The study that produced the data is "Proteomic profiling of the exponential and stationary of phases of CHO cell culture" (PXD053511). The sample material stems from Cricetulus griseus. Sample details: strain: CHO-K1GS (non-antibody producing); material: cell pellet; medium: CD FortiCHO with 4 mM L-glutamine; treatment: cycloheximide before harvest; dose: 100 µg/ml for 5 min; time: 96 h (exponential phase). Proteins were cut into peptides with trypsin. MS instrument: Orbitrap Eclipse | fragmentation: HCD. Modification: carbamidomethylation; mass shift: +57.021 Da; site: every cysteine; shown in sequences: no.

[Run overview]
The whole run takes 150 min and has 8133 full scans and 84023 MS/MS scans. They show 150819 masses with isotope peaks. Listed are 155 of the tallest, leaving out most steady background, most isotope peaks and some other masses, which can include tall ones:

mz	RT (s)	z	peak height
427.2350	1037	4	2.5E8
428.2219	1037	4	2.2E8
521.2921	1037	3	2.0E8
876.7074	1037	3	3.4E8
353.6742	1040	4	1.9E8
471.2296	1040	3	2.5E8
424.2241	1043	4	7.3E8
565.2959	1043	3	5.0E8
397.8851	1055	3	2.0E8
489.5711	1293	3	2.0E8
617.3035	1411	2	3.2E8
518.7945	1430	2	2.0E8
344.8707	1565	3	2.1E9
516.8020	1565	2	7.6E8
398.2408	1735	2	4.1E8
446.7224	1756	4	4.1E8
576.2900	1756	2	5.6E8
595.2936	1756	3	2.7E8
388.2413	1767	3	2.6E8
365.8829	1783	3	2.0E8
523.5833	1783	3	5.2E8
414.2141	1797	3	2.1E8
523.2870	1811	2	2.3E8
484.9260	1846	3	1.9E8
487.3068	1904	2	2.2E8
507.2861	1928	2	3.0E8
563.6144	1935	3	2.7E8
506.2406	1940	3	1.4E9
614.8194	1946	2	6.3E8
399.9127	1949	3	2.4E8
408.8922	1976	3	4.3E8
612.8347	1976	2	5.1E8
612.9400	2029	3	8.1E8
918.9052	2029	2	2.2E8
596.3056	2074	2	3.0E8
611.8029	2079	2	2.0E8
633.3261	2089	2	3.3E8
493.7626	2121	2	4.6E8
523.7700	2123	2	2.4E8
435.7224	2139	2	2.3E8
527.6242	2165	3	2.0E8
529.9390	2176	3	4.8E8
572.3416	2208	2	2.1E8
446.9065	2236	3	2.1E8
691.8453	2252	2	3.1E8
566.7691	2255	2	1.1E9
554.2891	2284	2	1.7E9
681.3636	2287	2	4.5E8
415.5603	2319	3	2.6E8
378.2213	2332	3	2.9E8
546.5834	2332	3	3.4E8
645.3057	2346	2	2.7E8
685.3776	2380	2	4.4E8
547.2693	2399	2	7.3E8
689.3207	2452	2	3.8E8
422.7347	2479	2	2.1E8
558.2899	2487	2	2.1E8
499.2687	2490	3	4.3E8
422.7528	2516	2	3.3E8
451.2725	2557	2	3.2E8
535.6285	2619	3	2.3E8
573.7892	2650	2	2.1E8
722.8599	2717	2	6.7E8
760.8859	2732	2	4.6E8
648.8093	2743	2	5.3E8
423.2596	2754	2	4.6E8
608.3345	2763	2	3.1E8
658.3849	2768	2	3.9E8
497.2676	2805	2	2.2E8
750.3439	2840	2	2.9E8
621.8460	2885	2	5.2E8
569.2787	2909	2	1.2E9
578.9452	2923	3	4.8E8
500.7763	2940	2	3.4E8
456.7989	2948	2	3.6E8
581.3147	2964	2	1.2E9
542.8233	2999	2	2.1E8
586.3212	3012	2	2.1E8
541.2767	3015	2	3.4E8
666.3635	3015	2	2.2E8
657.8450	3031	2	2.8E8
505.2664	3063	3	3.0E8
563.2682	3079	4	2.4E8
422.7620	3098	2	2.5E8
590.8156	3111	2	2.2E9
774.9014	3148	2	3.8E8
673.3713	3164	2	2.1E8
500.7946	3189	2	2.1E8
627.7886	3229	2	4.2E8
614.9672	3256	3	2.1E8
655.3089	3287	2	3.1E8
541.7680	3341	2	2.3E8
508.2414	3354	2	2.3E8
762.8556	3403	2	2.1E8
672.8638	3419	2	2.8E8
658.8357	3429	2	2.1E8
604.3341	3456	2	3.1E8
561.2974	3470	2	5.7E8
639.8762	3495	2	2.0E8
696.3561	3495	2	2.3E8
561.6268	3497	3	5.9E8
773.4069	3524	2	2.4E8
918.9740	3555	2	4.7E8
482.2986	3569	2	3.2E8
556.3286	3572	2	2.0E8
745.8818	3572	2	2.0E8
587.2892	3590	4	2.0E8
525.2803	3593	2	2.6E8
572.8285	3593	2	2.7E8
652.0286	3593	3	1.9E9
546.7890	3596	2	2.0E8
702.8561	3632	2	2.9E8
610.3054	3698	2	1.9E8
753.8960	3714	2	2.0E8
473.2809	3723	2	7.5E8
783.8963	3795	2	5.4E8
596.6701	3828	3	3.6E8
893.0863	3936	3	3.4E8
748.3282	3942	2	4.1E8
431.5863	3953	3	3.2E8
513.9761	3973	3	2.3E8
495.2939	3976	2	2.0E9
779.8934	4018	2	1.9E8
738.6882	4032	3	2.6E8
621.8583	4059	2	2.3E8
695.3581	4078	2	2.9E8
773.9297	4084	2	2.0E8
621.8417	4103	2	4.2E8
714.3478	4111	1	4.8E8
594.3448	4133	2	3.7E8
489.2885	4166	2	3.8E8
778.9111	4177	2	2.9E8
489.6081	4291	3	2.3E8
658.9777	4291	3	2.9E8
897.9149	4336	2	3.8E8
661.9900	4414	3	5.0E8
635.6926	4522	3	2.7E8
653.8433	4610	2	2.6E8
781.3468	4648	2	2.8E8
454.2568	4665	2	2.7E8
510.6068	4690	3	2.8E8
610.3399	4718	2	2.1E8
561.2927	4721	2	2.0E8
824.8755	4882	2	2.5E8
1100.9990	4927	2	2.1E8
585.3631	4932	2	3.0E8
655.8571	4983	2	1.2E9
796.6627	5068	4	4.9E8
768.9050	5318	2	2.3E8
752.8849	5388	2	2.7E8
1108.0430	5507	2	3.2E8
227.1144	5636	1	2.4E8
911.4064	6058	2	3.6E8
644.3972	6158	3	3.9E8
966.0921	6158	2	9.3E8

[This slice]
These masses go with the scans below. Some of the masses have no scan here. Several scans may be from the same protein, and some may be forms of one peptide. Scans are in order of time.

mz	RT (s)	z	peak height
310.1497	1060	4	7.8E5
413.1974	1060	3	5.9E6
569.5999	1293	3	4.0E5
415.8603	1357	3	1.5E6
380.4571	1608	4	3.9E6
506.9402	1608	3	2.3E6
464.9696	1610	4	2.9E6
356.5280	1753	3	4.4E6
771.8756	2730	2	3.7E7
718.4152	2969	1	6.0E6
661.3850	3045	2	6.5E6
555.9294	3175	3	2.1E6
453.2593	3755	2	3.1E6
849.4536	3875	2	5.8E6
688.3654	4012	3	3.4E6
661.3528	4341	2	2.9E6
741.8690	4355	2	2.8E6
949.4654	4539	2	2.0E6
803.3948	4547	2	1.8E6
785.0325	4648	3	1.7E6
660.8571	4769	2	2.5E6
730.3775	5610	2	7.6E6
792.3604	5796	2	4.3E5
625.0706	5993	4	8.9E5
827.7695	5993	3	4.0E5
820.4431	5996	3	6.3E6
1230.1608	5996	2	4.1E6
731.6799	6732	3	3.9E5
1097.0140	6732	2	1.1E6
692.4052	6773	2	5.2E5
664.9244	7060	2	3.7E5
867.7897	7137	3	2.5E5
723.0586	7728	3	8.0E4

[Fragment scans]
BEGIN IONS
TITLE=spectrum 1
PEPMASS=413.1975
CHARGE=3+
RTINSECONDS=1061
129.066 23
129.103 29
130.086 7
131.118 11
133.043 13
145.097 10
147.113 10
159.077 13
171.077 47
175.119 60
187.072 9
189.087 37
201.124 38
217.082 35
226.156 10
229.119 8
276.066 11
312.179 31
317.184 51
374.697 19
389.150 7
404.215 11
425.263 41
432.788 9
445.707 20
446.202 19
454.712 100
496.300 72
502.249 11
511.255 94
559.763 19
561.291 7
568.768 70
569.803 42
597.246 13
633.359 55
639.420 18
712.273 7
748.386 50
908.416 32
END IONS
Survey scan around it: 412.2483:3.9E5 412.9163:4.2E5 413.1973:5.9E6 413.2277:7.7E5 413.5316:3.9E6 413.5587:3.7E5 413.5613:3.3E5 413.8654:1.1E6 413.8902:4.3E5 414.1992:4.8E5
Putative peptide: TDLCDHALHR
Certainty: confident
Protein: Canopy FGF signaling regulator 2 (Cnpy2, G3HRP2)
Fragment annotation: 133.04 is imm(C(cam)) | 175.12 is y1 | 189.09 is a2 | 201.12 is internal DL-CO | 217.08 is b2 | 229.12 is internal DL | 276.07 is internal CD | 312.18 is y2 | 317.18 is y5++ | 374.70 is y6++ | 389.15 is internal DLC | 425.26 is y3 | 445.71 is y7-H2O++ | 446.20 is y7-NH3++ | 454.71 is y7++ | 496.30 is y4 | 502.25 is y8-H2O++ | 511.26 is y8++ | 559.76 is y9-H2O++ | 568.77 is y9++ | 633.36 is y5 | 748.39 is y6 | 908.42 is y7

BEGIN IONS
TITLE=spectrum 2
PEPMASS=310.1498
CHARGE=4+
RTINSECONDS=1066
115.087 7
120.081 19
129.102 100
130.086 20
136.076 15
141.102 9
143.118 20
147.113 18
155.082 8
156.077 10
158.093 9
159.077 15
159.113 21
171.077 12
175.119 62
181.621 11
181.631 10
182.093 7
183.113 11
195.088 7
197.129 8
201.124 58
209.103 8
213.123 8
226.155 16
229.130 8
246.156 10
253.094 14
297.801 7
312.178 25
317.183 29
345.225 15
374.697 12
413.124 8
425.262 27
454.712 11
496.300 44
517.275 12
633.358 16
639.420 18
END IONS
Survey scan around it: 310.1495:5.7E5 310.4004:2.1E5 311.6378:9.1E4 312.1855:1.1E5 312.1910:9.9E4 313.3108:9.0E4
Same neutral mass as scan 1, in a different charge state and at about the same time. Shared peaks include that scan's y1, y2, y3, y4, y5, y5++, y6++ and y7++.
Putative peptide: TDLCDHALHR
Certainty: confident
Protein: Canopy FGF signaling regulator 2 (Cnpy2, G3HRP2)
Fragment annotation: 158.09 is y1-NH3 | 175.12 is y1 | 312.18 is y2 | 317.18 is y5++ | 374.70 is y6++ | 413.12 is internal CDH | 425.26 is y3 | 454.71 is y7++ | 496.30 is y4 | 633.36 is y5

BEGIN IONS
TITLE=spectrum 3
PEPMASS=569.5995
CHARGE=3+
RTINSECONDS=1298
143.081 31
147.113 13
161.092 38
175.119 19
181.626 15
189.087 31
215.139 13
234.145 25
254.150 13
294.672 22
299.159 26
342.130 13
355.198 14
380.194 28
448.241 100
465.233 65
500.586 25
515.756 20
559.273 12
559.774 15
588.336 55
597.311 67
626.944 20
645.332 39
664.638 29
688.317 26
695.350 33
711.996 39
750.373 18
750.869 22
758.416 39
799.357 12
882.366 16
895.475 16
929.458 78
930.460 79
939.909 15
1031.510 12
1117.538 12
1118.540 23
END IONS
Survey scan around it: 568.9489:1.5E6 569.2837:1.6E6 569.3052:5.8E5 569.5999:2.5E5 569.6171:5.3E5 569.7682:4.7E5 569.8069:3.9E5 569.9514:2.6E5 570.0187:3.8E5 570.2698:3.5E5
Putative peptide: M(ox)KEYGEQIDPSTHR
Certainty: possible
Protein: Canopy FGF signaling regulator 2 (Cnpy2, G3HRP2), if the peptide is right
Fragment annotation: 175.12 is y1 | 299.16 is y5++ | 597.31 is y5 | 882.37 is b7

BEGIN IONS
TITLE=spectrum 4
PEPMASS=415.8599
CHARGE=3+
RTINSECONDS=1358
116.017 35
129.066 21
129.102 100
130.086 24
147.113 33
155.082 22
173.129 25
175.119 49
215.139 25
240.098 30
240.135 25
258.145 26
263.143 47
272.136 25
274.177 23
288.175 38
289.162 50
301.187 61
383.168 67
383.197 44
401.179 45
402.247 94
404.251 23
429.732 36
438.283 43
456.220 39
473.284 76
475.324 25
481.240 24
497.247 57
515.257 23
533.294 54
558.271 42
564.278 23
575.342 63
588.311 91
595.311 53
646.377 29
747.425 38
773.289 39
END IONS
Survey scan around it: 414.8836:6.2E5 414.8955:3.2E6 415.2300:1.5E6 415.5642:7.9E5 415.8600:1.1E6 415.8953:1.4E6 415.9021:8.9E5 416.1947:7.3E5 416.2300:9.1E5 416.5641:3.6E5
Putative peptide: ERDPCDALNR
Certainty: confident
Protein: Pyridoxal-dependent decarboxylase domain-containing protein 1 (Pdxdc1, G3HFN7)
Fragment annotation: 175.12 is y1 | 272.14 is y2-NH3 | 289.16 is y2 | 383.17 is b3-H2O | 401.18 is b3 | 402.25 is y3 | 473.28 is y4 | 588.31 is y5 | 773.29 is b6
Likely co-fragmented peptide: QQLETLEKEK, 3+, precursor 415.90. Ions: 147.11 is y1 | 404.25 is y3 | 533.29 is y4 | 646.38 is y5 | 747.43 is y6

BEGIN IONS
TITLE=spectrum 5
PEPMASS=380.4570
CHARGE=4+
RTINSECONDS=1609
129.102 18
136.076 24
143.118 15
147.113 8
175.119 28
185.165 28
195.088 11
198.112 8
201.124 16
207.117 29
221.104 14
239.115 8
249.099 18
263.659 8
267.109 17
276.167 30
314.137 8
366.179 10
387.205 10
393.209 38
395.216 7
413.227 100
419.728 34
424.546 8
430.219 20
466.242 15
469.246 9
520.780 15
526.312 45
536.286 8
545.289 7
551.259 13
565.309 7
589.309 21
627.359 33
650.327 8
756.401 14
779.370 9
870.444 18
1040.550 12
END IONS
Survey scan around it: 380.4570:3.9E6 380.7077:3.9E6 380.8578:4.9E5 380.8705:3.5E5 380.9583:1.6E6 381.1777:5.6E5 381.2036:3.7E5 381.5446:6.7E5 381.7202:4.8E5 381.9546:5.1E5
Putative peptide: LVEHGLNETIHTR
Certainty: confident
Protein: Nuclear pore complex protein Nup54 (Nup54, A0A9J7F048)
Fragment annotation: 175.12 is y1 | 185.17 is a2 | 195.09 is internal HG | 198.11 is y3-H2O++ | 207.12 is y3++ | 221.10 is internal HT-H2O | 239.12 is internal HT | 249.10 is internal EH-H2O | 263.66 is y4++ | 267.11 is internal EH | 276.17 is y2 | 366.18 is internal VEH | 393.21 is y10+++ | 395.22 is y3-H2O | 413.23 is y3 | 469.25 is y12+++ | 520.78 is y9++ | 526.31 is y4 | 536.29 is b5 | 545.29 is b10-NH3++ | 589.31 is y10++ | 627.36 is y5 | 756.40 is y6 | 870.44 is y7 | 1040.55 is y9

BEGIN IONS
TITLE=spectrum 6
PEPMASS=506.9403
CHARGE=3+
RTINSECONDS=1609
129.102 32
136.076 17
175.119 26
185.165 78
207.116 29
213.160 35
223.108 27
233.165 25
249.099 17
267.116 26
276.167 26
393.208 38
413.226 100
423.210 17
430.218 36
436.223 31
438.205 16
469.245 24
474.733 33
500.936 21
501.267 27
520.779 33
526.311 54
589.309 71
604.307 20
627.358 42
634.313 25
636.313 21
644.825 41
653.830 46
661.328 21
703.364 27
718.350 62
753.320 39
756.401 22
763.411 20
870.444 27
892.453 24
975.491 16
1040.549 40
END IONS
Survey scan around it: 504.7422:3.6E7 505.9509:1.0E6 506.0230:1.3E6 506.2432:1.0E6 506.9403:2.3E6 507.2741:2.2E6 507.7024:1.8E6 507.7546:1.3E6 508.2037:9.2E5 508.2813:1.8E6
Same neutral mass as scan 5, at another charge and at about the same time. The peaks in common include that scan's y5, y6, y7, y9, y9++, y10++, y10+++ and y12+++.
Putative peptide: LVEHGLNETIHTR
Certainty: confident
Protein: Nuclear pore complex protein Nup54 (Nup54, A0A9J7F048)
Fragment annotation: 175.12 is y1 | 185.17 is a2 | 207.12 is y3++ | 213.16 is b2 | 276.17 is y2 | 393.21 is y10+++ | 413.23 is y3 | 436.22 is y11+++ | 469.25 is y12+++ | 500.94 is precursor-H2O+++ | 501.27 is precursor-NH3+++ | 520.78 is y9++ | 526.31 is y4 | 589.31 is y10++ | 627.36 is y5 | 644.83 is y11-H2O++ | 653.83 is y11++ | 703.36 is y12++ | 756.40 is y6 | 763.41 is b7 | 870.44 is y7 | 892.45 is b8 | 975.49 is b9-H2O | 1040.55 is y9

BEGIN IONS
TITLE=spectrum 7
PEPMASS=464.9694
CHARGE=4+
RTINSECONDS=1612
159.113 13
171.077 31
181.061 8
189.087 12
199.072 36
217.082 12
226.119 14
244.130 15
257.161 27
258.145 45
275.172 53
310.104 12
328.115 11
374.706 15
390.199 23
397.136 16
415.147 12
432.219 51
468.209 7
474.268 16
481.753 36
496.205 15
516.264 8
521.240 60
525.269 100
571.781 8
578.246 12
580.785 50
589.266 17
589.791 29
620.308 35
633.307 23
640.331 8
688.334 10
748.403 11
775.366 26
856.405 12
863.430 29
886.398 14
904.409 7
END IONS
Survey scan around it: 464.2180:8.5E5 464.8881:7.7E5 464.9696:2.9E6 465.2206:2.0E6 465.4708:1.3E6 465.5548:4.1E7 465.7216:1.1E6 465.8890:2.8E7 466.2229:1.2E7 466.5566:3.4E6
Putative peptide: AQHPEDDHPQVEGLER
Certainty: possible
Protein: Pyridoxal-dependent decarboxylase domain-containing protein 1 (Pdxdc1, G3HFN7), if the peptide is right
Fragment annotation: 474.27 is y4 | 578.25 is b10++
Likely co-fragmented peptide: ESESVDKVMDQK, 3+, precursor 465.55. Ions: 217.08 is b2 | 275.17 is y2 | 390.20 is y3 | 521.24 is y4 | 620.31 is y5 | 748.40 is y6 | 863.43 is y7

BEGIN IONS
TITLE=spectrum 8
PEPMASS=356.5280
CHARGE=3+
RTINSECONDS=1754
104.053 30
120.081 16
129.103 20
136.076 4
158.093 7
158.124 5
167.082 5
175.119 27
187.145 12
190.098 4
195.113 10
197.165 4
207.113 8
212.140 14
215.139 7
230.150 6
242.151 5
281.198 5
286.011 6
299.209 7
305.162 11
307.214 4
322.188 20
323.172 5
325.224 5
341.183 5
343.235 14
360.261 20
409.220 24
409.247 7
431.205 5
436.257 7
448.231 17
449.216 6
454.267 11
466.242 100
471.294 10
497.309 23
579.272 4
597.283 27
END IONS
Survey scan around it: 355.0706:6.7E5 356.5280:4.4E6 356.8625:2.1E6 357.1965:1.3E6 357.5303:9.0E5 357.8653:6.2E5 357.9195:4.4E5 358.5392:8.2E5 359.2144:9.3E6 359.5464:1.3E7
Putative peptide: KTIQMGSFR
Certainty: confident
Protein: Canopy FGF signaling regulator 2 (Cnpy2, G3HRP2)
Fragment annotation: 104.05 is imm(M) | 120.08 is imm(F) | 158.09 is y1-NH3 | 175.12 is y1 | 187.15 is internal TI-CO | 212.14 is b2-H2O | 215.14 is internal TI | 230.15 is b2 | 242.15 is internal IQ | 305.16 is y2-NH3 | 322.19 is y2 | 325.22 is b3-H2O | 343.24 is b3 | 409.22 is y3 | 448.23 is y4-H2O | 449.22 is y4-NH3 | 454.27 is b4-NH3 | 466.24 is y4 | 471.29 is b4 | 579.27 is y5-H2O | 597.28 is y5

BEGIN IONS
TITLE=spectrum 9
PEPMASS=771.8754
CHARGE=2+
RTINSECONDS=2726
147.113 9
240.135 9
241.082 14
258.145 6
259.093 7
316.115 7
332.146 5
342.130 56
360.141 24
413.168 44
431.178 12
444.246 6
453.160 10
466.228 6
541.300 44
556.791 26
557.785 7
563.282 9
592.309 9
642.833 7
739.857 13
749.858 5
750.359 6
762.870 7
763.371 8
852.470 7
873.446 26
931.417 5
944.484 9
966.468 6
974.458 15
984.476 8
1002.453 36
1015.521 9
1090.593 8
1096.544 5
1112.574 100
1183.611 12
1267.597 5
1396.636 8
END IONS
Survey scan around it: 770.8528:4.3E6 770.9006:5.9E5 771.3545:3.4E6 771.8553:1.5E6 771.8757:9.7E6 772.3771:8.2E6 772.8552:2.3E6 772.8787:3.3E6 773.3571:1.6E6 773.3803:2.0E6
Putative peptide: EESGVPARS(fo)SPPSSK
Certainty: unlikely
Could also be: EESGVPARSS(fo)PPSSK, unlikely; EESGVPARSSPPS(fo)SK, unlikely; EESGVPARSSPPSS(fo)K, unlikely
Same sequence; the site is what is uncertain.
Protein: Equilibrative nucleoside transporter 1 isoform X7 (LOC100754792, A0A9J7EWK3), if the peptide is right
Fragment annotation, assuming the first: 147.11 is y1 | 241.08 is b2-H2O | 259.09 is b2 | 642.83 is y13++ | 762.87 is precursor-H2O++ | 763.37 is precursor-H2O++ iso1 | 873.45 is y8 | 944.48 is y9 | 1396.64 is b14

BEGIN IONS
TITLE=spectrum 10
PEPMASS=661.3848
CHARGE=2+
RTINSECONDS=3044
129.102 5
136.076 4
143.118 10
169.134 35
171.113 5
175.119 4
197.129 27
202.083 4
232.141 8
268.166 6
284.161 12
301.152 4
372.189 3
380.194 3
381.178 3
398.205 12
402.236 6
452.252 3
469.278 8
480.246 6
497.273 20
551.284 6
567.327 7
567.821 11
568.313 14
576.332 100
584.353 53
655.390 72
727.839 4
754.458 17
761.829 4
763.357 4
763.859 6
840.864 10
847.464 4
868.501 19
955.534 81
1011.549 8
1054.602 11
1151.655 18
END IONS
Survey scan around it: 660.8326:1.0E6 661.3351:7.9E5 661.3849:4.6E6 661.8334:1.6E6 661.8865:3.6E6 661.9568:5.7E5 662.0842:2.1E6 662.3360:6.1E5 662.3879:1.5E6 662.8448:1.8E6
Putative peptide: AVPVSNVAPAAIGR
Certainty: confident
Protein: Pyridoxal-dependent decarboxylase domain-containing protein 1 (Pdxdc1, G3HFN7)
Fragment annotation: 143.12 is a2 | 169.13 is internal VP-CO | 171.11 is b2 | 175.12 is y1 | 197.13 is internal VP | 202.08 is internal SN | 232.14 is y2 | 268.17 is b3 | 284.16 is internal PVS | 301.15 is internal VSN | 372.19 is internal SNVA | 398.21 is internal PVSN | 497.27 is internal PVSNV | 551.28 is b6-NH3 | 567.33 is y6-NH3 | 567.82 is y12-NH3++ | 568.31 is b6 | 576.33 is y12++ | 584.35 is y6 | 655.39 is y7 | 754.46 is y8 | 868.50 is y9 | 955.53 is y10 | 1054.60 is y11 | 1151.66 is y12

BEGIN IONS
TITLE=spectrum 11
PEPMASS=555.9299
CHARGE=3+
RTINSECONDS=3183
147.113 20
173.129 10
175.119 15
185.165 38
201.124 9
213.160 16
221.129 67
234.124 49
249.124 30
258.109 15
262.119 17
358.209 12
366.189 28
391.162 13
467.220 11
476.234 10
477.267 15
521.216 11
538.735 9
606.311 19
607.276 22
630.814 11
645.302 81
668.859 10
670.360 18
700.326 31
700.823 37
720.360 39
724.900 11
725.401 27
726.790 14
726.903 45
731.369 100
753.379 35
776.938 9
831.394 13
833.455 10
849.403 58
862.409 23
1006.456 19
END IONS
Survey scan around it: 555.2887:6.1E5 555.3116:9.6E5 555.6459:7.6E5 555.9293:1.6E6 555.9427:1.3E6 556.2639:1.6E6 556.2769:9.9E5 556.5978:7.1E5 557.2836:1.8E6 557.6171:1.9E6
Putative peptide: TFQPGSWMPEDSKR
Certainty: probable
Protein: Mimitin, mitochondrial (Ndufaf2, G3GV17)
Fragment annotation: 175.12 is y1 | 221.13 is a2 | 249.12 is b2 | 366.19 is y6++ | 645.30 is y11++ | 700.33 is y12-H2O++ | 700.82 is y12-NH3++ | 731.37 is y6 | 862.41 is y7
Likely co-fragmented peptide: NFELMEAEK, 2+, precursor 555.76. Ions: 147.11 is y1 | 262.12 is b2 | 391.16 is b3 | 476.23 is y4 | 607.28 is y5 | 720.36 is y6 | 849.40 is y7

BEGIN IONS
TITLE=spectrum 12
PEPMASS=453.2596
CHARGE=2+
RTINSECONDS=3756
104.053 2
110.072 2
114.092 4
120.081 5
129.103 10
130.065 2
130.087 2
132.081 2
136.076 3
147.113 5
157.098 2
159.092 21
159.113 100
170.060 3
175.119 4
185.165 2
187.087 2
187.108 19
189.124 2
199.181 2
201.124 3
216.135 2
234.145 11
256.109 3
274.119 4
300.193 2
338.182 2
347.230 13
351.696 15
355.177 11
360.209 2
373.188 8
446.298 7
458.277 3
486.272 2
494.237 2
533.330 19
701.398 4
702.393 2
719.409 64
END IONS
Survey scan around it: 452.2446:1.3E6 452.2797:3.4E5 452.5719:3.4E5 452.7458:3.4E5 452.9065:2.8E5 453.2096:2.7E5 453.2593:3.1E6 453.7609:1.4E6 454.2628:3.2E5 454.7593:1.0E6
Putative peptide: SVWSVLSK
Certainty: confident
Protein: Mimitin, mitochondrial (Ndufaf2, G3GV17)
Fragment annotation: 129.10 is y1-H2O | 130.09 is y1-NH3 | 147.11 is y1 | 159.09 is imm(W) | 159.11 is a2 | 187.11 is b2 | 201.12 is internal LS | 216.14 is y2-H2O | 234.15 is y2 | 256.11 is internal WS-H2O | 274.12 is internal WS | 300.19 is internal SVL | 347.23 is y3 | 351.70 is y6-NH3++ | 355.18 is b3-H2O | 360.21 is y6++ | 373.19 is b3 | 446.30 is y4 | 486.27 is internal WSVL | 533.33 is y5 | 701.40 is y6-H2O | 719.41 is y6

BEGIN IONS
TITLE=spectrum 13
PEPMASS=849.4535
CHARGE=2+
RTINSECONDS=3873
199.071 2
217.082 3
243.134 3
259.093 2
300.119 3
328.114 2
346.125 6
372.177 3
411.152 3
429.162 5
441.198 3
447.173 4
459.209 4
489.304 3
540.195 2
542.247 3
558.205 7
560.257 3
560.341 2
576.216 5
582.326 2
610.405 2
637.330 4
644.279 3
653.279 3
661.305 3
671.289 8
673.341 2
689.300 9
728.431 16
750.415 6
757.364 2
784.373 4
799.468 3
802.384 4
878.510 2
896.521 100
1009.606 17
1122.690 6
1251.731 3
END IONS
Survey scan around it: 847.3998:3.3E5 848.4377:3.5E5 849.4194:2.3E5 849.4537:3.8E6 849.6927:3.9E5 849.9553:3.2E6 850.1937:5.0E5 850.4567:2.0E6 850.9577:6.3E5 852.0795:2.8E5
Putative peptide: ETSEELLPAPAATQIK
Certainty: probable
Protein: Mimitin, mitochondrial (Ndufaf2, G3GV17)
Fragment annotation: 199.07 is internal SE-H2O | 217.08 is internal SE | 243.13 is internal EL | 259.09 is internal EE | 300.12 is b3-H2O | 328.11 is internal SEE-H2O | 346.13 is internal SEE | 372.18 is internal EEL | 429.16 is b4-H2O | 447.17 is b4 | 459.21 is internal SEEL | 489.30 is y4 | 558.21 is b5-H2O | 560.34 is y5 | 576.22 is b5 | 582.33 is internal PAATQI | 661.31 is a6 | 671.29 is b6-H2O | 689.30 is b6 | 728.43 is y7 | 784.37 is b7-H2O | 799.47 is y8 | 802.38 is b7 | 878.51 is y9-H2O | 896.52 is y9 | 1009.61 is y10 | 1122.69 is y11 | 1251.73 is y12

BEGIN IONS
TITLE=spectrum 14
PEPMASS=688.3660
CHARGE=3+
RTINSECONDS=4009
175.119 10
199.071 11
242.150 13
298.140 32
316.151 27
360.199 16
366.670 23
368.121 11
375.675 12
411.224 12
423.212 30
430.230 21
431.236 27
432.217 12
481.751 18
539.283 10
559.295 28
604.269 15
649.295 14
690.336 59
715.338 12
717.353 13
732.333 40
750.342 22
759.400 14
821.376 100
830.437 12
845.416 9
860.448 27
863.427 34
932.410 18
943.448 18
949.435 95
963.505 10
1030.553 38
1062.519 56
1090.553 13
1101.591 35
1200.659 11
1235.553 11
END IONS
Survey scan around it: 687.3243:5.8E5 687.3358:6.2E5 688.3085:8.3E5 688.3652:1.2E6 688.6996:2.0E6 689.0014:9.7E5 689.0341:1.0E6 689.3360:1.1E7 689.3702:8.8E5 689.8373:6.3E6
Putative peptide: HDDPALTLVAGLTSNKPADK
Certainty: confident
Protein: Pyridoxal-dependent decarboxylase domain-containing protein 1 (Pdxdc1, G3HFN7)
Fragment annotation: 242.15 is internal AGL | 316.15 is y3-NH3 | 366.67 is b7-H2O++ | 368.12 is b3 | 375.68 is b7++ | 423.21 is b8-H2O++ | 430.23 is y4 | 432.22 is b8++ | 481.75 is b9++ | 649.30 is b6 | 732.33 is b7-H2O | 750.34 is b7 | 759.40 is y7 | 845.42 is b8-H2O | 860.45 is y8 | 863.43 is b8 | 963.51 is y19++ | 1030.55 is y10 | 1090.55 is b11 | 1101.59 is y11 | 1200.66 is y12

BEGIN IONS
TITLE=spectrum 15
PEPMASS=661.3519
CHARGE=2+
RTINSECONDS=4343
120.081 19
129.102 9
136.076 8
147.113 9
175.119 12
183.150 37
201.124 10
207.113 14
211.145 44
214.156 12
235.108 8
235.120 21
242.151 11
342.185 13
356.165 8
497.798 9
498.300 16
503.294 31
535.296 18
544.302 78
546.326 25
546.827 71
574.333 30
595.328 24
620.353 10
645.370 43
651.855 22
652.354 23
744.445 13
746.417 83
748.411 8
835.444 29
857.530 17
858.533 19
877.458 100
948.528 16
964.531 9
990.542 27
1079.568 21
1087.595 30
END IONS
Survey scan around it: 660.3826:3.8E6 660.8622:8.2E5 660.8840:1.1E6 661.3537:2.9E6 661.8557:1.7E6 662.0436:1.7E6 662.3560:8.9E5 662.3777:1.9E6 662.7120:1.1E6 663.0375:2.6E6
Putative peptide: FSPLMTAAGLGTR
Certainty: confident
Protein: Pyridoxal-dependent decarboxylase domain-containing protein 1 (Pdxdc1, G3HFN7)
Fragment annotation: 120.08 is imm(F) | 175.12 is y1 | 183.15 is internal PL-CO | 207.11 is a2 | 211.15 is internal PL | 235.11 is b2 | 242.15 is internal AGL | 342.19 is internal PLM | 503.29 is y5 | 535.30 is y11-H2O++ | 544.30 is y11++ | 574.33 is y6 | 645.37 is y7 | 746.42 is y8 | 877.46 is y9 | 990.54 is y10 | 1087.60 is y11

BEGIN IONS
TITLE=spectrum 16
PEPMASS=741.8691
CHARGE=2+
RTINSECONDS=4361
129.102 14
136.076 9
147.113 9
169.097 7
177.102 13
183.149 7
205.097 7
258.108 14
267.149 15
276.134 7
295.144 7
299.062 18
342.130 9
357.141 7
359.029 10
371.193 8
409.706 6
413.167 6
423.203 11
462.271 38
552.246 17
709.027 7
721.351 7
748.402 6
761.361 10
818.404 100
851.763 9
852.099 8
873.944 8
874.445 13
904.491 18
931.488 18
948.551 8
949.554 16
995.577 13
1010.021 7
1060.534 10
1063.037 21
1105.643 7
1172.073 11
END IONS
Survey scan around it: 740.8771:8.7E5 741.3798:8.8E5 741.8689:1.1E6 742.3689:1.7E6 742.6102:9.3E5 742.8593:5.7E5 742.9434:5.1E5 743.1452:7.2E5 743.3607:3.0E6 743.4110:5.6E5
Putative peptide: FFQELPGSDPAFK
Certainty: confident
Protein: Pyridoxal-dependent decarboxylase domain-containing protein 1 (Pdxdc1, G3HFN7)
Fragment annotation: 129.10 is y1-H2O | 147.11 is y1 | 169.10 is internal PA | 258.11 is internal QE | 267.15 is a2 | 276.13 is internal FQ | 295.14 is b2 | 357.14 is internal PGSD | 371.19 is internal QEL | 409.71 is y8++ | 423.20 is b3 | 462.27 is y4 | 552.25 is b4 | 721.35 is y7 | 818.40 is y8 | 931.49 is y9 | 1060.53 is y10

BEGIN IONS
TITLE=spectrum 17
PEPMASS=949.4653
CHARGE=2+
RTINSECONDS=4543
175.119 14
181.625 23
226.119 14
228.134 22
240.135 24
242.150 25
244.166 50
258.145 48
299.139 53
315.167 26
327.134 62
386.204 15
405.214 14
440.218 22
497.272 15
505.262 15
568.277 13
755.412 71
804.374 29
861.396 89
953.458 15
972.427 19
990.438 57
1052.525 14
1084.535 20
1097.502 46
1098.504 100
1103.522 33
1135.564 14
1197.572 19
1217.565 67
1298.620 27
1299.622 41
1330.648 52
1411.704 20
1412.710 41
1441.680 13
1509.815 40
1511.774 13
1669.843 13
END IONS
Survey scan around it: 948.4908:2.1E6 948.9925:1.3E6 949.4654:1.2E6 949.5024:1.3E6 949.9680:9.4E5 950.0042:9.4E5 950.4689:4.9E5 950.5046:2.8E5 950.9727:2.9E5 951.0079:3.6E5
Putative peptide: YYLQLNLEGPSDQETK
Certainty: confident
Protein: Equilibrative nucleoside transporter 1 isoform X7 (LOC100754792, A0A9J7EWK3)
Fragment annotation: 228.13 is internal LN | 242.15 is internal LQ | 299.14 is a2 | 327.13 is b2 | 405.21 is internal YLQ | 440.22 is b3 | 505.26 is y4 | 568.28 is b4 | 804.37 is y7 | 861.40 is y8 | 972.43 is y9-H2O | 990.44 is y9 | 1103.52 is y10 | 1217.57 is y11 | 1330.65 is y12 | 1441.68 is y13-NH3

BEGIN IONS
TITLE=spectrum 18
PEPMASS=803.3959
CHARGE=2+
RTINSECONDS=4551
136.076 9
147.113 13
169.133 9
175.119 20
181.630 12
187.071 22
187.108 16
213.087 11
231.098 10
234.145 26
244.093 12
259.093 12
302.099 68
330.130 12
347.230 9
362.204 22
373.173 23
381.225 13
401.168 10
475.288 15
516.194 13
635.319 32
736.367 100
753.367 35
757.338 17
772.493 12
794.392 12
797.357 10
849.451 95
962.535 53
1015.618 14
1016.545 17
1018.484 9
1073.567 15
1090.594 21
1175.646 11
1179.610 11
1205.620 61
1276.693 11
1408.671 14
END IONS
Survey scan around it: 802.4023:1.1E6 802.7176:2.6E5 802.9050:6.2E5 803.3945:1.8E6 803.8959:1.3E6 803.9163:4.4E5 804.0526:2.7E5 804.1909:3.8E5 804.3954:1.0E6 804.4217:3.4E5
Putative peptide: GEDVDQLITCIQSK
Certainty: confident
Protein: Pyridoxal-dependent decarboxylase domain-containing protein 1 (Pdxdc1, G3HFN7)
Fragment annotation: 147.11 is y1 | 187.07 is b2 | 234.15 is y2 | 244.09 is internal DQ | 302.10 is b3 | 330.13 is internal DVD | 362.20 is y3 | 373.17 is a4 | 401.17 is b4 | 475.29 is y4 | 516.19 is b5 | 635.32 is y5 | 736.37 is y6 | 757.34 is b7 | 794.39 is precursor-H2O++ | 849.45 is y7 | 962.54 is y8 | 1073.57 is y9-NH3 | 1090.59 is y9 | 1205.62 is y10

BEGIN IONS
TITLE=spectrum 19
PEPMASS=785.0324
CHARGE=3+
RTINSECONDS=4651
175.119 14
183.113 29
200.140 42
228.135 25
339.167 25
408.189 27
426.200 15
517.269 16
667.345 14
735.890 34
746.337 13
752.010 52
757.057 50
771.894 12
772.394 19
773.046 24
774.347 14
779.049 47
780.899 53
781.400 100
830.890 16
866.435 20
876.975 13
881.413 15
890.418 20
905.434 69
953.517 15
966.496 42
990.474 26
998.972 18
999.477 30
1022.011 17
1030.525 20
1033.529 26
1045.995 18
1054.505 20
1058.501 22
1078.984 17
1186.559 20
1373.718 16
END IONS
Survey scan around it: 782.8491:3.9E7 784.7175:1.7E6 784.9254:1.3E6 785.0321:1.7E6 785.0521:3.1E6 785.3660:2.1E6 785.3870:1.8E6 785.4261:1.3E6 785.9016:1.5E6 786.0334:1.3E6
Putative peptide: VPCNTMFGSQHQMDIAFLEK
Certainty: possible
Protein: Pyridoxal-dependent decarboxylase domain-containing protein 1 (Pdxdc1, G3HFN7), if the peptide is right
Fragment annotation: 752.01 is y19+++ | 966.50 is y8 | 998.97 is y17++ | 999.48 is y17++ iso1 | 1078.98 is y18++

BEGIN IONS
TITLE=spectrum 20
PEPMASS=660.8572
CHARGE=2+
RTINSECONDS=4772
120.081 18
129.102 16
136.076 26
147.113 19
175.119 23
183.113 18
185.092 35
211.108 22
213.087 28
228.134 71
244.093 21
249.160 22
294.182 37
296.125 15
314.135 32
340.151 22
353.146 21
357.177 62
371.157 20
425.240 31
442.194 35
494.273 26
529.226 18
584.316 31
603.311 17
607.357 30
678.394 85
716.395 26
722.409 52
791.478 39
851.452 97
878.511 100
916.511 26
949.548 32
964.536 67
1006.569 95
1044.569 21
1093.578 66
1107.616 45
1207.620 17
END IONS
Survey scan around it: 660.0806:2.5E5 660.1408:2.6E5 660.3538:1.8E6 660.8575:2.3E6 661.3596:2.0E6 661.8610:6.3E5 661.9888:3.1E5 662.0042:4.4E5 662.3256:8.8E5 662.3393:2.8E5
Putative peptide: LNELESDLIFK
Certainty: confident
Protein: Pyridoxal-dependent decarboxylase domain-containing protein 1 (Pdxdc1, G3HFN7)
Fragment annotation: 120.08 is imm(F) | 129.10 is y1-H2O | 147.11 is y1 | 211.11 is b2-NH3 | 228.13 is b2 | 294.18 is y2 | 340.15 is b3-NH3 | 357.18 is b3 | 722.41 is y6 | 851.45 is y7 | 964.54 is y8 | 1093.58 is y9 | 1207.62 is y10
Likely co-fragmented peptide: DPTGASIALFTAR, 2+, precursor 660.35. Ions: 175.12 is y1 | 213.09 is b2 | 314.14 is b3 | 371.16 is b4 | 442.19 is b5 | 494.27 is y4 | 529.23 is b6 | 607.36 is y5 | 678.39 is y6 | 791.48 is y7 | 878.51 is y8 | 949.55 is y9 | 1006.57 is y10 | 1107.62 is y11

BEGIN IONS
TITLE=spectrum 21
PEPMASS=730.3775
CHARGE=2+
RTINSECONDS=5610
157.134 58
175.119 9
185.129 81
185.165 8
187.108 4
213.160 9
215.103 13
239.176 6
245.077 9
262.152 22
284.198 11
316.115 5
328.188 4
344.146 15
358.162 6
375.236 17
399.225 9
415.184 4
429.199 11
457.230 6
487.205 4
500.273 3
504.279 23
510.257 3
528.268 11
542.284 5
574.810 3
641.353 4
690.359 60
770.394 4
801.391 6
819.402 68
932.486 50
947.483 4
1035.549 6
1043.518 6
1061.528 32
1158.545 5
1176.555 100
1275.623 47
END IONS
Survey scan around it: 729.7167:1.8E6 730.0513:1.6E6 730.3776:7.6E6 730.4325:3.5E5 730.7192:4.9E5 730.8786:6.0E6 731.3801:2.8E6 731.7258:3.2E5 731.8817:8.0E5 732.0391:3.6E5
Putative peptide: ALVDELEWEISR
Certainty: confident
Protein: Canopy FGF signaling regulator 2 (Cnpy2, G3HRP2)
Fragment annotation: 157.13 is a2 | 175.12 is y1 | 185.13 is b2 | 185.17 is internal LV-CO | 187.11 is internal VD-CO | 213.16 is internal LV | 215.10 is internal VD | 245.08 is internal DE | 262.15 is y2 | 284.20 is b3 | 328.19 is internal LVD | 344.15 is internal VDE | 358.16 is internal DEL | 375.24 is y3 | 399.23 is b4 | 457.23 is internal LVDE | 487.21 is internal DELE | 500.27 is a5 | 504.28 is y4 | 510.26 is b5-H2O | 528.27 is b5 | 641.35 is b6 | 690.36 is y5 | 770.39 is b7 | 801.39 is y6-H2O | 819.40 is y6 | 932.49 is y7 | 1043.52 is y8-H2O | 1061.53 is y8 | 1158.55 is y9-H2O | 1176.56 is y9 | 1275.62 is y10

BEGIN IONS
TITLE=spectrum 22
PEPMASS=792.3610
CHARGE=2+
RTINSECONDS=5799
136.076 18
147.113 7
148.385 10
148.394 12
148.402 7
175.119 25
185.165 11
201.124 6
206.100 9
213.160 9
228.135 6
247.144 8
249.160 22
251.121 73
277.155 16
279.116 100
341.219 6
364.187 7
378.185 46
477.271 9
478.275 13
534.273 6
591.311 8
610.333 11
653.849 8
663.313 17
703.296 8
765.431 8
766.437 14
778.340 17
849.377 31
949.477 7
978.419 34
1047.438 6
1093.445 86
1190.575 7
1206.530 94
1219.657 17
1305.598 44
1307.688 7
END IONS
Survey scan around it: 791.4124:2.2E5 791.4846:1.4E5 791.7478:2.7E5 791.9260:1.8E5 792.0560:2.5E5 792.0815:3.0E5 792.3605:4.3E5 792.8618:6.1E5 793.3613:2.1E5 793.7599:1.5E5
Putative peptide: MFVLDEADEMLS(fo)R
Certainty: probable
Protein: RNA helicase (LOC100769812, A0A8C2LSK1)
Fragment annotation: 175.12 is y1 | 185.17 is internal VL-CO | 213.16 is internal VL | 247.14 is internal FV | 251.12 is a2 | 279.12 is b2 | 378.19 is b3 | 534.27 is y4 | 663.31 is y5 | 778.34 is y6 | 849.38 is y7 | 978.42 is y8 | 1093.45 is y9 | 1206.53 is y10 | 1305.60 is y11

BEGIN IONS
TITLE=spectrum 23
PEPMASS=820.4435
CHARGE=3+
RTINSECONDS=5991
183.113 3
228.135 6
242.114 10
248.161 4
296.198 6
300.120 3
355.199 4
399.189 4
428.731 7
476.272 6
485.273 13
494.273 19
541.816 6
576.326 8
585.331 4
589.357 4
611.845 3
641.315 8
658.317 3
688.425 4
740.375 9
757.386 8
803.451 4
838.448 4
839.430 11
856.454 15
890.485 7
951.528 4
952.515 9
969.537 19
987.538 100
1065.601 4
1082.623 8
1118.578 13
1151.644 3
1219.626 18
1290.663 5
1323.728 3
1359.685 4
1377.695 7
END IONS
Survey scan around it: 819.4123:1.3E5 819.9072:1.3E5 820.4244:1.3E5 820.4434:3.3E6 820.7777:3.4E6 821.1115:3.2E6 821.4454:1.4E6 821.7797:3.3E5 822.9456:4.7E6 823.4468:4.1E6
Putative peptide: LNSNTQVVLLSATMPSDVLEVTK
Certainty: confident
Protein: RNA helicase (LOC100769812, A0A8C2LSK1)
Fragment annotation: 228.14 is b2 | 248.16 is y2 | 300.12 is internal PSD | 399.19 is internal PSDV | 476.27 is y4 | 494.27 is y9++ | 589.36 is y5 | 641.32 is internal PSDVLE | 658.32 is b6 | 688.43 is y6 | 757.39 is b7 | 803.45 is y7 | 838.45 is b8-H2O | 839.43 is b8-NH3 | 856.45 is b8 | 890.49 is y8 | 951.53 is b9-H2O | 952.52 is b9-NH3 | 969.54 is b9 | 987.54 is y9 | 1065.60 is b10-NH3 | 1082.62 is b10 | 1118.58 is y10 | 1151.64 is b11-H2O | 1219.63 is y11 | 1290.66 is y12 | 1323.73 is b13-H2O | 1359.69 is y13-H2O | 1377.70 is y13

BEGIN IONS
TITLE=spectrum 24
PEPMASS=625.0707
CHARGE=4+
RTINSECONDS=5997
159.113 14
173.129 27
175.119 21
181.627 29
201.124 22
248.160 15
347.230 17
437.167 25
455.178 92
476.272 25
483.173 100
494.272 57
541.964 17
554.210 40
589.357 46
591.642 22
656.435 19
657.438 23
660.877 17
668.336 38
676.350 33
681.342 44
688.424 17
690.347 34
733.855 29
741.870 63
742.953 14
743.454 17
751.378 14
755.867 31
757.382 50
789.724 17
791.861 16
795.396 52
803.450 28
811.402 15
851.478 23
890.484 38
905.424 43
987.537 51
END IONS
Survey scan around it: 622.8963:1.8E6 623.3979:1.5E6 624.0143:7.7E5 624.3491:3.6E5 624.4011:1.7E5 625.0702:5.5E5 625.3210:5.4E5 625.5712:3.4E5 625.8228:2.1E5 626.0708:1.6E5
Putative peptide: none found

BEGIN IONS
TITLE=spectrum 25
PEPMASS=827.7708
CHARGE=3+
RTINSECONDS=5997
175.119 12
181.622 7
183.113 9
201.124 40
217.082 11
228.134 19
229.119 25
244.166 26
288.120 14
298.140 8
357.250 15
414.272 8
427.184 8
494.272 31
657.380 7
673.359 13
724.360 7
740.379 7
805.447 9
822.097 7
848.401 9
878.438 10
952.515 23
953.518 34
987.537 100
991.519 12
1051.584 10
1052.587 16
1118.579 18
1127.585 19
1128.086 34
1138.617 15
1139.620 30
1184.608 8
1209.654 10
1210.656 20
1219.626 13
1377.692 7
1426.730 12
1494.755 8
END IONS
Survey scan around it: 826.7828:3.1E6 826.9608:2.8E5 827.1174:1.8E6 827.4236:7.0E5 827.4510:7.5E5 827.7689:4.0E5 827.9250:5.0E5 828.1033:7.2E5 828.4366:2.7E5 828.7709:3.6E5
Putative peptide: unidentified

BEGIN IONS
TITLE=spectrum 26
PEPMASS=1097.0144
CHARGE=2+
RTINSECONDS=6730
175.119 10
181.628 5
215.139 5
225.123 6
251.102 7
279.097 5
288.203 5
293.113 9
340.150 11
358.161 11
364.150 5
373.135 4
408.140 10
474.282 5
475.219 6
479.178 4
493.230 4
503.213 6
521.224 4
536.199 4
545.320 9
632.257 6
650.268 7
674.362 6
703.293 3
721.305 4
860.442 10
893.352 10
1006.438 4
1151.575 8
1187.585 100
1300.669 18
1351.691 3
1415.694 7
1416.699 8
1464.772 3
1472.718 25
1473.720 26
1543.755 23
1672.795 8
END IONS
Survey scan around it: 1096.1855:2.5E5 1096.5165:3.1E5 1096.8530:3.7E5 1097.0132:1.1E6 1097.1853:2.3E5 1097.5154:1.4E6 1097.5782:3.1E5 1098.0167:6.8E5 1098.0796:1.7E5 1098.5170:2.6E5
Putative peptide: ELDYEAGDIPTEWEAWIR
Certainty: confident
Protein: Mimitin, mitochondrial (Ndufaf2, G3GV17)
Fragment annotation: 175.12 is y1 | 215.14 is a2 | 225.12 is b2-H2O | 251.10 is internal DY-CO | 279.10 is internal DY | 288.20 is y2 | 293.11 is internal YE | 340.15 is b3-H2O | 358.16 is b3 | 364.15 is internal YEA | 373.14 is internal EAGD | 408.14 is internal DYE | 474.28 is y3 | 479.18 is internal DYEA | 493.23 is a4 | 503.21 is b4-H2O | 521.22 is b4 | 545.32 is y4 | 632.26 is b5-H2O | 650.27 is b5 | 674.36 is y5 | 703.29 is b6-H2O | 721.31 is b6 | 860.44 is y6 | 893.35 is b8 | 1006.44 is b9 | 1187.59 is y9 | 1300.67 is y10 | 1415.69 is y11 | 1416.70 is y11 iso1 | 1472.72 is y12 | 1473.72 is y12 iso1 | 1543.76 is y13 | 1672.80 is y14

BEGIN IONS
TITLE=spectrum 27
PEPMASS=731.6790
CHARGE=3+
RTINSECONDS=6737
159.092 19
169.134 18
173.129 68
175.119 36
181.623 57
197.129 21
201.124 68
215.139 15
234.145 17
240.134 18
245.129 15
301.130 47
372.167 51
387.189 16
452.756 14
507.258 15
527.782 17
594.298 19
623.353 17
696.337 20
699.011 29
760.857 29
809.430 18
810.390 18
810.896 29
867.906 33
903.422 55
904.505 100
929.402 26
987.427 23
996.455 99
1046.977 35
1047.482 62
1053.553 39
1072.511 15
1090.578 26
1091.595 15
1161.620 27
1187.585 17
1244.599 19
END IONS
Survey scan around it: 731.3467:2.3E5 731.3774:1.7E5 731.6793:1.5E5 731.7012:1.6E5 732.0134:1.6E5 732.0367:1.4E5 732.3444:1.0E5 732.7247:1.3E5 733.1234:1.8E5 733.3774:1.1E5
Putative peptide: ELDYEAGDIPTEWEAWIR
Certainty: possible
Protein: Mimitin, mitochondrial (Ndufaf2, G3GV17), if the peptide is right
Fragment annotation: 159.09 is imm(W) | 175.12 is y1 | 215.14 is a2 | 594.30 is y9++ | 1072.51 is y8-H2O | 1187.59 is y9

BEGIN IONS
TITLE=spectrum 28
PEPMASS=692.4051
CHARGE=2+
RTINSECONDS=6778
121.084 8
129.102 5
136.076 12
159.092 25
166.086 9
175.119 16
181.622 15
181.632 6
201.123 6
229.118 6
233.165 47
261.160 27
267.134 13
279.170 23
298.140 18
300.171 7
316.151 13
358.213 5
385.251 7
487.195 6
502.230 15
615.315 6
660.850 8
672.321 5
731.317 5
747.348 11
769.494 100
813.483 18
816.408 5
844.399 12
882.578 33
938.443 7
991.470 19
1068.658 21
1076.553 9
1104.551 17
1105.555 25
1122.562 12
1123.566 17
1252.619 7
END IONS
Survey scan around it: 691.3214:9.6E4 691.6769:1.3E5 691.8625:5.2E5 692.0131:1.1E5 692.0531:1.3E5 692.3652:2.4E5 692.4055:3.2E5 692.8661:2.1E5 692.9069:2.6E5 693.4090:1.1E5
Putative peptide: DSLWLPVLVVSR
Certainty: probable
Protein: Equilibrative nucleoside transporter 1 isoform X7 (LOC100754792, A0A9J7EWK3)
Fragment annotation: 159.09 is imm(W) | 175.12 is y1 | 201.12 is internal SL | 298.14 is b3-H2O | 300.17 is internal LW | 316.15 is b3 | 385.25 is y7++ | 502.23 is b4 | 615.32 is b5 | 769.49 is y7 | 882.58 is y8 | 1068.66 is y9

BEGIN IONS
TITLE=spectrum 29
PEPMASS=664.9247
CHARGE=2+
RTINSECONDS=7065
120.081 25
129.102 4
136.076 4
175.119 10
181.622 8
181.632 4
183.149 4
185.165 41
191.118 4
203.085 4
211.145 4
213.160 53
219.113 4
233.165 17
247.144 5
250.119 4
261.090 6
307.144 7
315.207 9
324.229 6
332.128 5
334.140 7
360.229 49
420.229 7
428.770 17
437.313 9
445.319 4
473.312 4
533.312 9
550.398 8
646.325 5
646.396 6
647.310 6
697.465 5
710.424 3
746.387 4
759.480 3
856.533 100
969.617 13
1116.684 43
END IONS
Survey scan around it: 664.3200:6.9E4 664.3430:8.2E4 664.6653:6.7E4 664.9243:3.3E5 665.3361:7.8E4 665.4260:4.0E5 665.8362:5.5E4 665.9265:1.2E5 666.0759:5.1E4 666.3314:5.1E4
Putative peptide: IVFIPLLLLCK
Certainty: confident
Protein: Equilibrative nucleoside transporter 1 isoform X7 (LOC100754792, A0A9J7EWK3)
Fragment annotation: 120.08 is imm(F) | 129.10 is y1-H2O | 183.15 is internal IP-CO | 185.17 is a2 | 211.15 is internal IP | 213.16 is b2 | 247.14 is internal VF | 307.14 is y2 | 324.23 is internal IPL | 360.23 is b3 | 420.23 is y3 | 428.77 is y7++ | 437.31 is internal IPLL | 445.32 is a4 | 473.31 is b4 | 533.31 is y4 | 550.40 is internal PLLLL | 646.40 is y5 | 710.42 is internal PLLLLC | 759.48 is y6 | 856.53 is y7 | 969.62 is y8 | 1116.68 is y9

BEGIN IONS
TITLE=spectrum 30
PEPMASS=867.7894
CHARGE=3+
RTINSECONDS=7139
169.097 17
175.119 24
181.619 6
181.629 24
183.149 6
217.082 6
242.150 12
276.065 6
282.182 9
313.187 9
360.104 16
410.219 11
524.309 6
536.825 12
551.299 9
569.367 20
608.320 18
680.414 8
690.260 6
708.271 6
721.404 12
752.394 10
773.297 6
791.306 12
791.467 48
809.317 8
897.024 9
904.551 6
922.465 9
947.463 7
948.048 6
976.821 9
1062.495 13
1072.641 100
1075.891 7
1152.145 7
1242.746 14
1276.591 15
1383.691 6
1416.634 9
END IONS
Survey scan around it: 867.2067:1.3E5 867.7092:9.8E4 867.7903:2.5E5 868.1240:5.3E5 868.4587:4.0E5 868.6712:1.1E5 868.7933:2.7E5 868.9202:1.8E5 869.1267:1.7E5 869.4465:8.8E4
Putative peptide: CDSMTLTPGPWLGLPAIPAVTLYK
Certainty: probable
Protein: Pyridoxal-dependent decarboxylase domain-containing protein 1 (Pdxdc1, G3HFN7)
Fragment annotation: 169.10 is internal PA | 276.07 is b2 | 282.18 is internal LPA | 524.31 is y4 | 536.83 is y10++ | 551.30 is internal PGPWL | 608.32 is internal PGPWLG | 690.26 is b6-H2O | 708.27 is b6 | 791.31 is b7-H2O | 791.47 is y7 | 809.32 is b7 | 897.02 is y17++ | 904.55 is y8 | 1072.64 is y10 | 1242.75 is y12 | 1416.63 is b13

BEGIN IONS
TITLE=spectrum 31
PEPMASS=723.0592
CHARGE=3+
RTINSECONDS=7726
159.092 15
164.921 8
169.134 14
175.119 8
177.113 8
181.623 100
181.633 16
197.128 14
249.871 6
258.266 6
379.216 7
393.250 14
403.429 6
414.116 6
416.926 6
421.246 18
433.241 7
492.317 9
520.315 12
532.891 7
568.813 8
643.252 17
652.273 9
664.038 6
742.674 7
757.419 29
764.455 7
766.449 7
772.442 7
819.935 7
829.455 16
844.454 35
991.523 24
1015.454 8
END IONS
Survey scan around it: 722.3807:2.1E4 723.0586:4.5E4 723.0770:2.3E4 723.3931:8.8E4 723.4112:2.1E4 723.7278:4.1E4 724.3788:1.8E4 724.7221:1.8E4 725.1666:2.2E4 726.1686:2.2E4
Putative peptide: (pyro)-QIPVVGSVLNWFSPVQASQK
Certainty: probable
Protein: Pyridoxal-dependent decarboxylase domain-containing protein 1 (Pdxdc1, G3HFN7)
Fragment annotation: 159.09 is imm(W) | 197.13 is a2 | 379.22 is y7++ | 393.25 is a4 | 421.25 is b4 | 433.24 is y4 | 492.32 is a5 | 520.32 is b5 | 757.42 is y7 | 844.45 is y8 | 991.52 is y9

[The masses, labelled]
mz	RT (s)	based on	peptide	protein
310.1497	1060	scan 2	TDLCDHALHR	Cnpy2
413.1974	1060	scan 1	TDLCDHALHR	Cnpy2
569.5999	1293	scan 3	M(ox)KEYGEQIDPSTHR (uncertain)	Cnpy2, if the peptide is right
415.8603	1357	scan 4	ERDPCDALNR	Pdxdc1
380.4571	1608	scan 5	LVEHGLNETIHTR	Nup54
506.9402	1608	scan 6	LVEHGLNETIHTR	Nup54
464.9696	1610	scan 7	AQHPEDDHPQVEGLER (uncertain)	Pdxdc1, if the peptide is right
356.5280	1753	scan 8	KTIQMGSFR	Cnpy2
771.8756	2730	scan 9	EESGVPARS(fo)SPPSSK (only a guess)	Equilibrative nucleoside transporter 1 isoform X7 (A0A9J7EWK3), if the peptide is right
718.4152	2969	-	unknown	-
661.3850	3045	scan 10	AVPVSNVAPAAIGR	Pdxdc1
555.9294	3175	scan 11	TFQPGSWMPEDSKR	Ndufaf2
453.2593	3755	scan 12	SVWSVLSK	Ndufaf2
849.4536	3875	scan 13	ETSEELLPAPAATQIK	Ndufaf2
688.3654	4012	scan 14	HDDPALTLVAGLTSNKPADK	Pdxdc1
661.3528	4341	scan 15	FSPLMTAAGLGTR	Pdxdc1
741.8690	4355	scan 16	FFQELPGSDPAFK	Pdxdc1
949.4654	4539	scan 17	YYLQLNLEGPSDQETK	Equilibrative nucleoside transporter 1 isoform X7 (A0A9J7EWK3)
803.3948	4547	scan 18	GEDVDQLITCIQSK	Pdxdc1
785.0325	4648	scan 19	VPCNTMFGSQHQMDIAFLEK (uncertain)	Pdxdc1, if the peptide is right
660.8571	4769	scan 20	LNELESDLIFK	Pdxdc1
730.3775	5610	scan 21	ALVDELEWEISR	Cnpy2
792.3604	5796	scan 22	MFVLDEADEMLS(fo)R	RNA helicase (A0A8C2LSK1)
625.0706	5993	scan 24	unknown	-
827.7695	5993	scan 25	unknown	-
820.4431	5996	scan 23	LNSNTQVVLLSATMPSDVLEVTK	RNA helicase (A0A8C2LSK1)
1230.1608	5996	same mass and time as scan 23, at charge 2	LNSNTQVVLLSATMPSDVLEVTK	RNA helicase (A0A8C2LSK1)
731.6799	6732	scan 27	ELDYEAGDIPTEWEAWIR (uncertain)	Ndufaf2, if the peptide is right
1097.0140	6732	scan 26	ELDYEAGDIPTEWEAWIR	Ndufaf2
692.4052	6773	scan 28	DSLWLPVLVVSR	Equilibrative nucleoside transporter 1 isoform X7 (A0A9J7EWK3)
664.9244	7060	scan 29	IVFIPLLLLCK	Equilibrative nucleoside transporter 1 isoform X7 (A0A9J7EWK3)
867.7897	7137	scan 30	CDSMTLTPGPWLGLPAIPAVTLYK	Pdxdc1
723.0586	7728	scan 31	(pyro)-QIPVVGSVLNWFSPVQASQK	Pdxdc1

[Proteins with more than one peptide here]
- Scans 1, 2, 8 and 21: 3 peptides of Canopy FGF signaling regulator 2 (Cnpy2, G3HRP2). These scans cover residues 33-44, 49-57 and 168-177 of its 182 residues. Scan 3 may belong here too.
- Scans 4, 10, 14, 15, 16, 18, 20, 30 and 31: 9 peptides of Pyridoxal-dependent decarboxylase domain-containing protein 1 (Pdxdc1, G3HFN7). These scans cover residues 292-335, 394-430, 459-485, 552-562 and 640-659 of its 787 residues. Scans 7 and 19 may belong here too.
- Scans 11, 12, 13 and 26: 4 peptides of Mimitin, mitochondrial (Ndufaf2, G3GV17). These scans cover residues 10-17, 59-76, 114-129 and 152-165 of its 168 residues. Scan 27 may belong here too.
- Scans 17, 28 and 29: 3 peptides of Equilibrative nucleoside transporter 1 isoform X7 (LOC100754792, A0A9J7EWK3). These scans cover residues 234-249 and 359-381 of its 458 residues. Scan 9 may belong here too.
- Scans 22 and 23: 2 peptides of RNA helicase (LOC100769812, A0A8C2LSK1). These scans cover residues 178-190 and 203-225 of its 406 residues.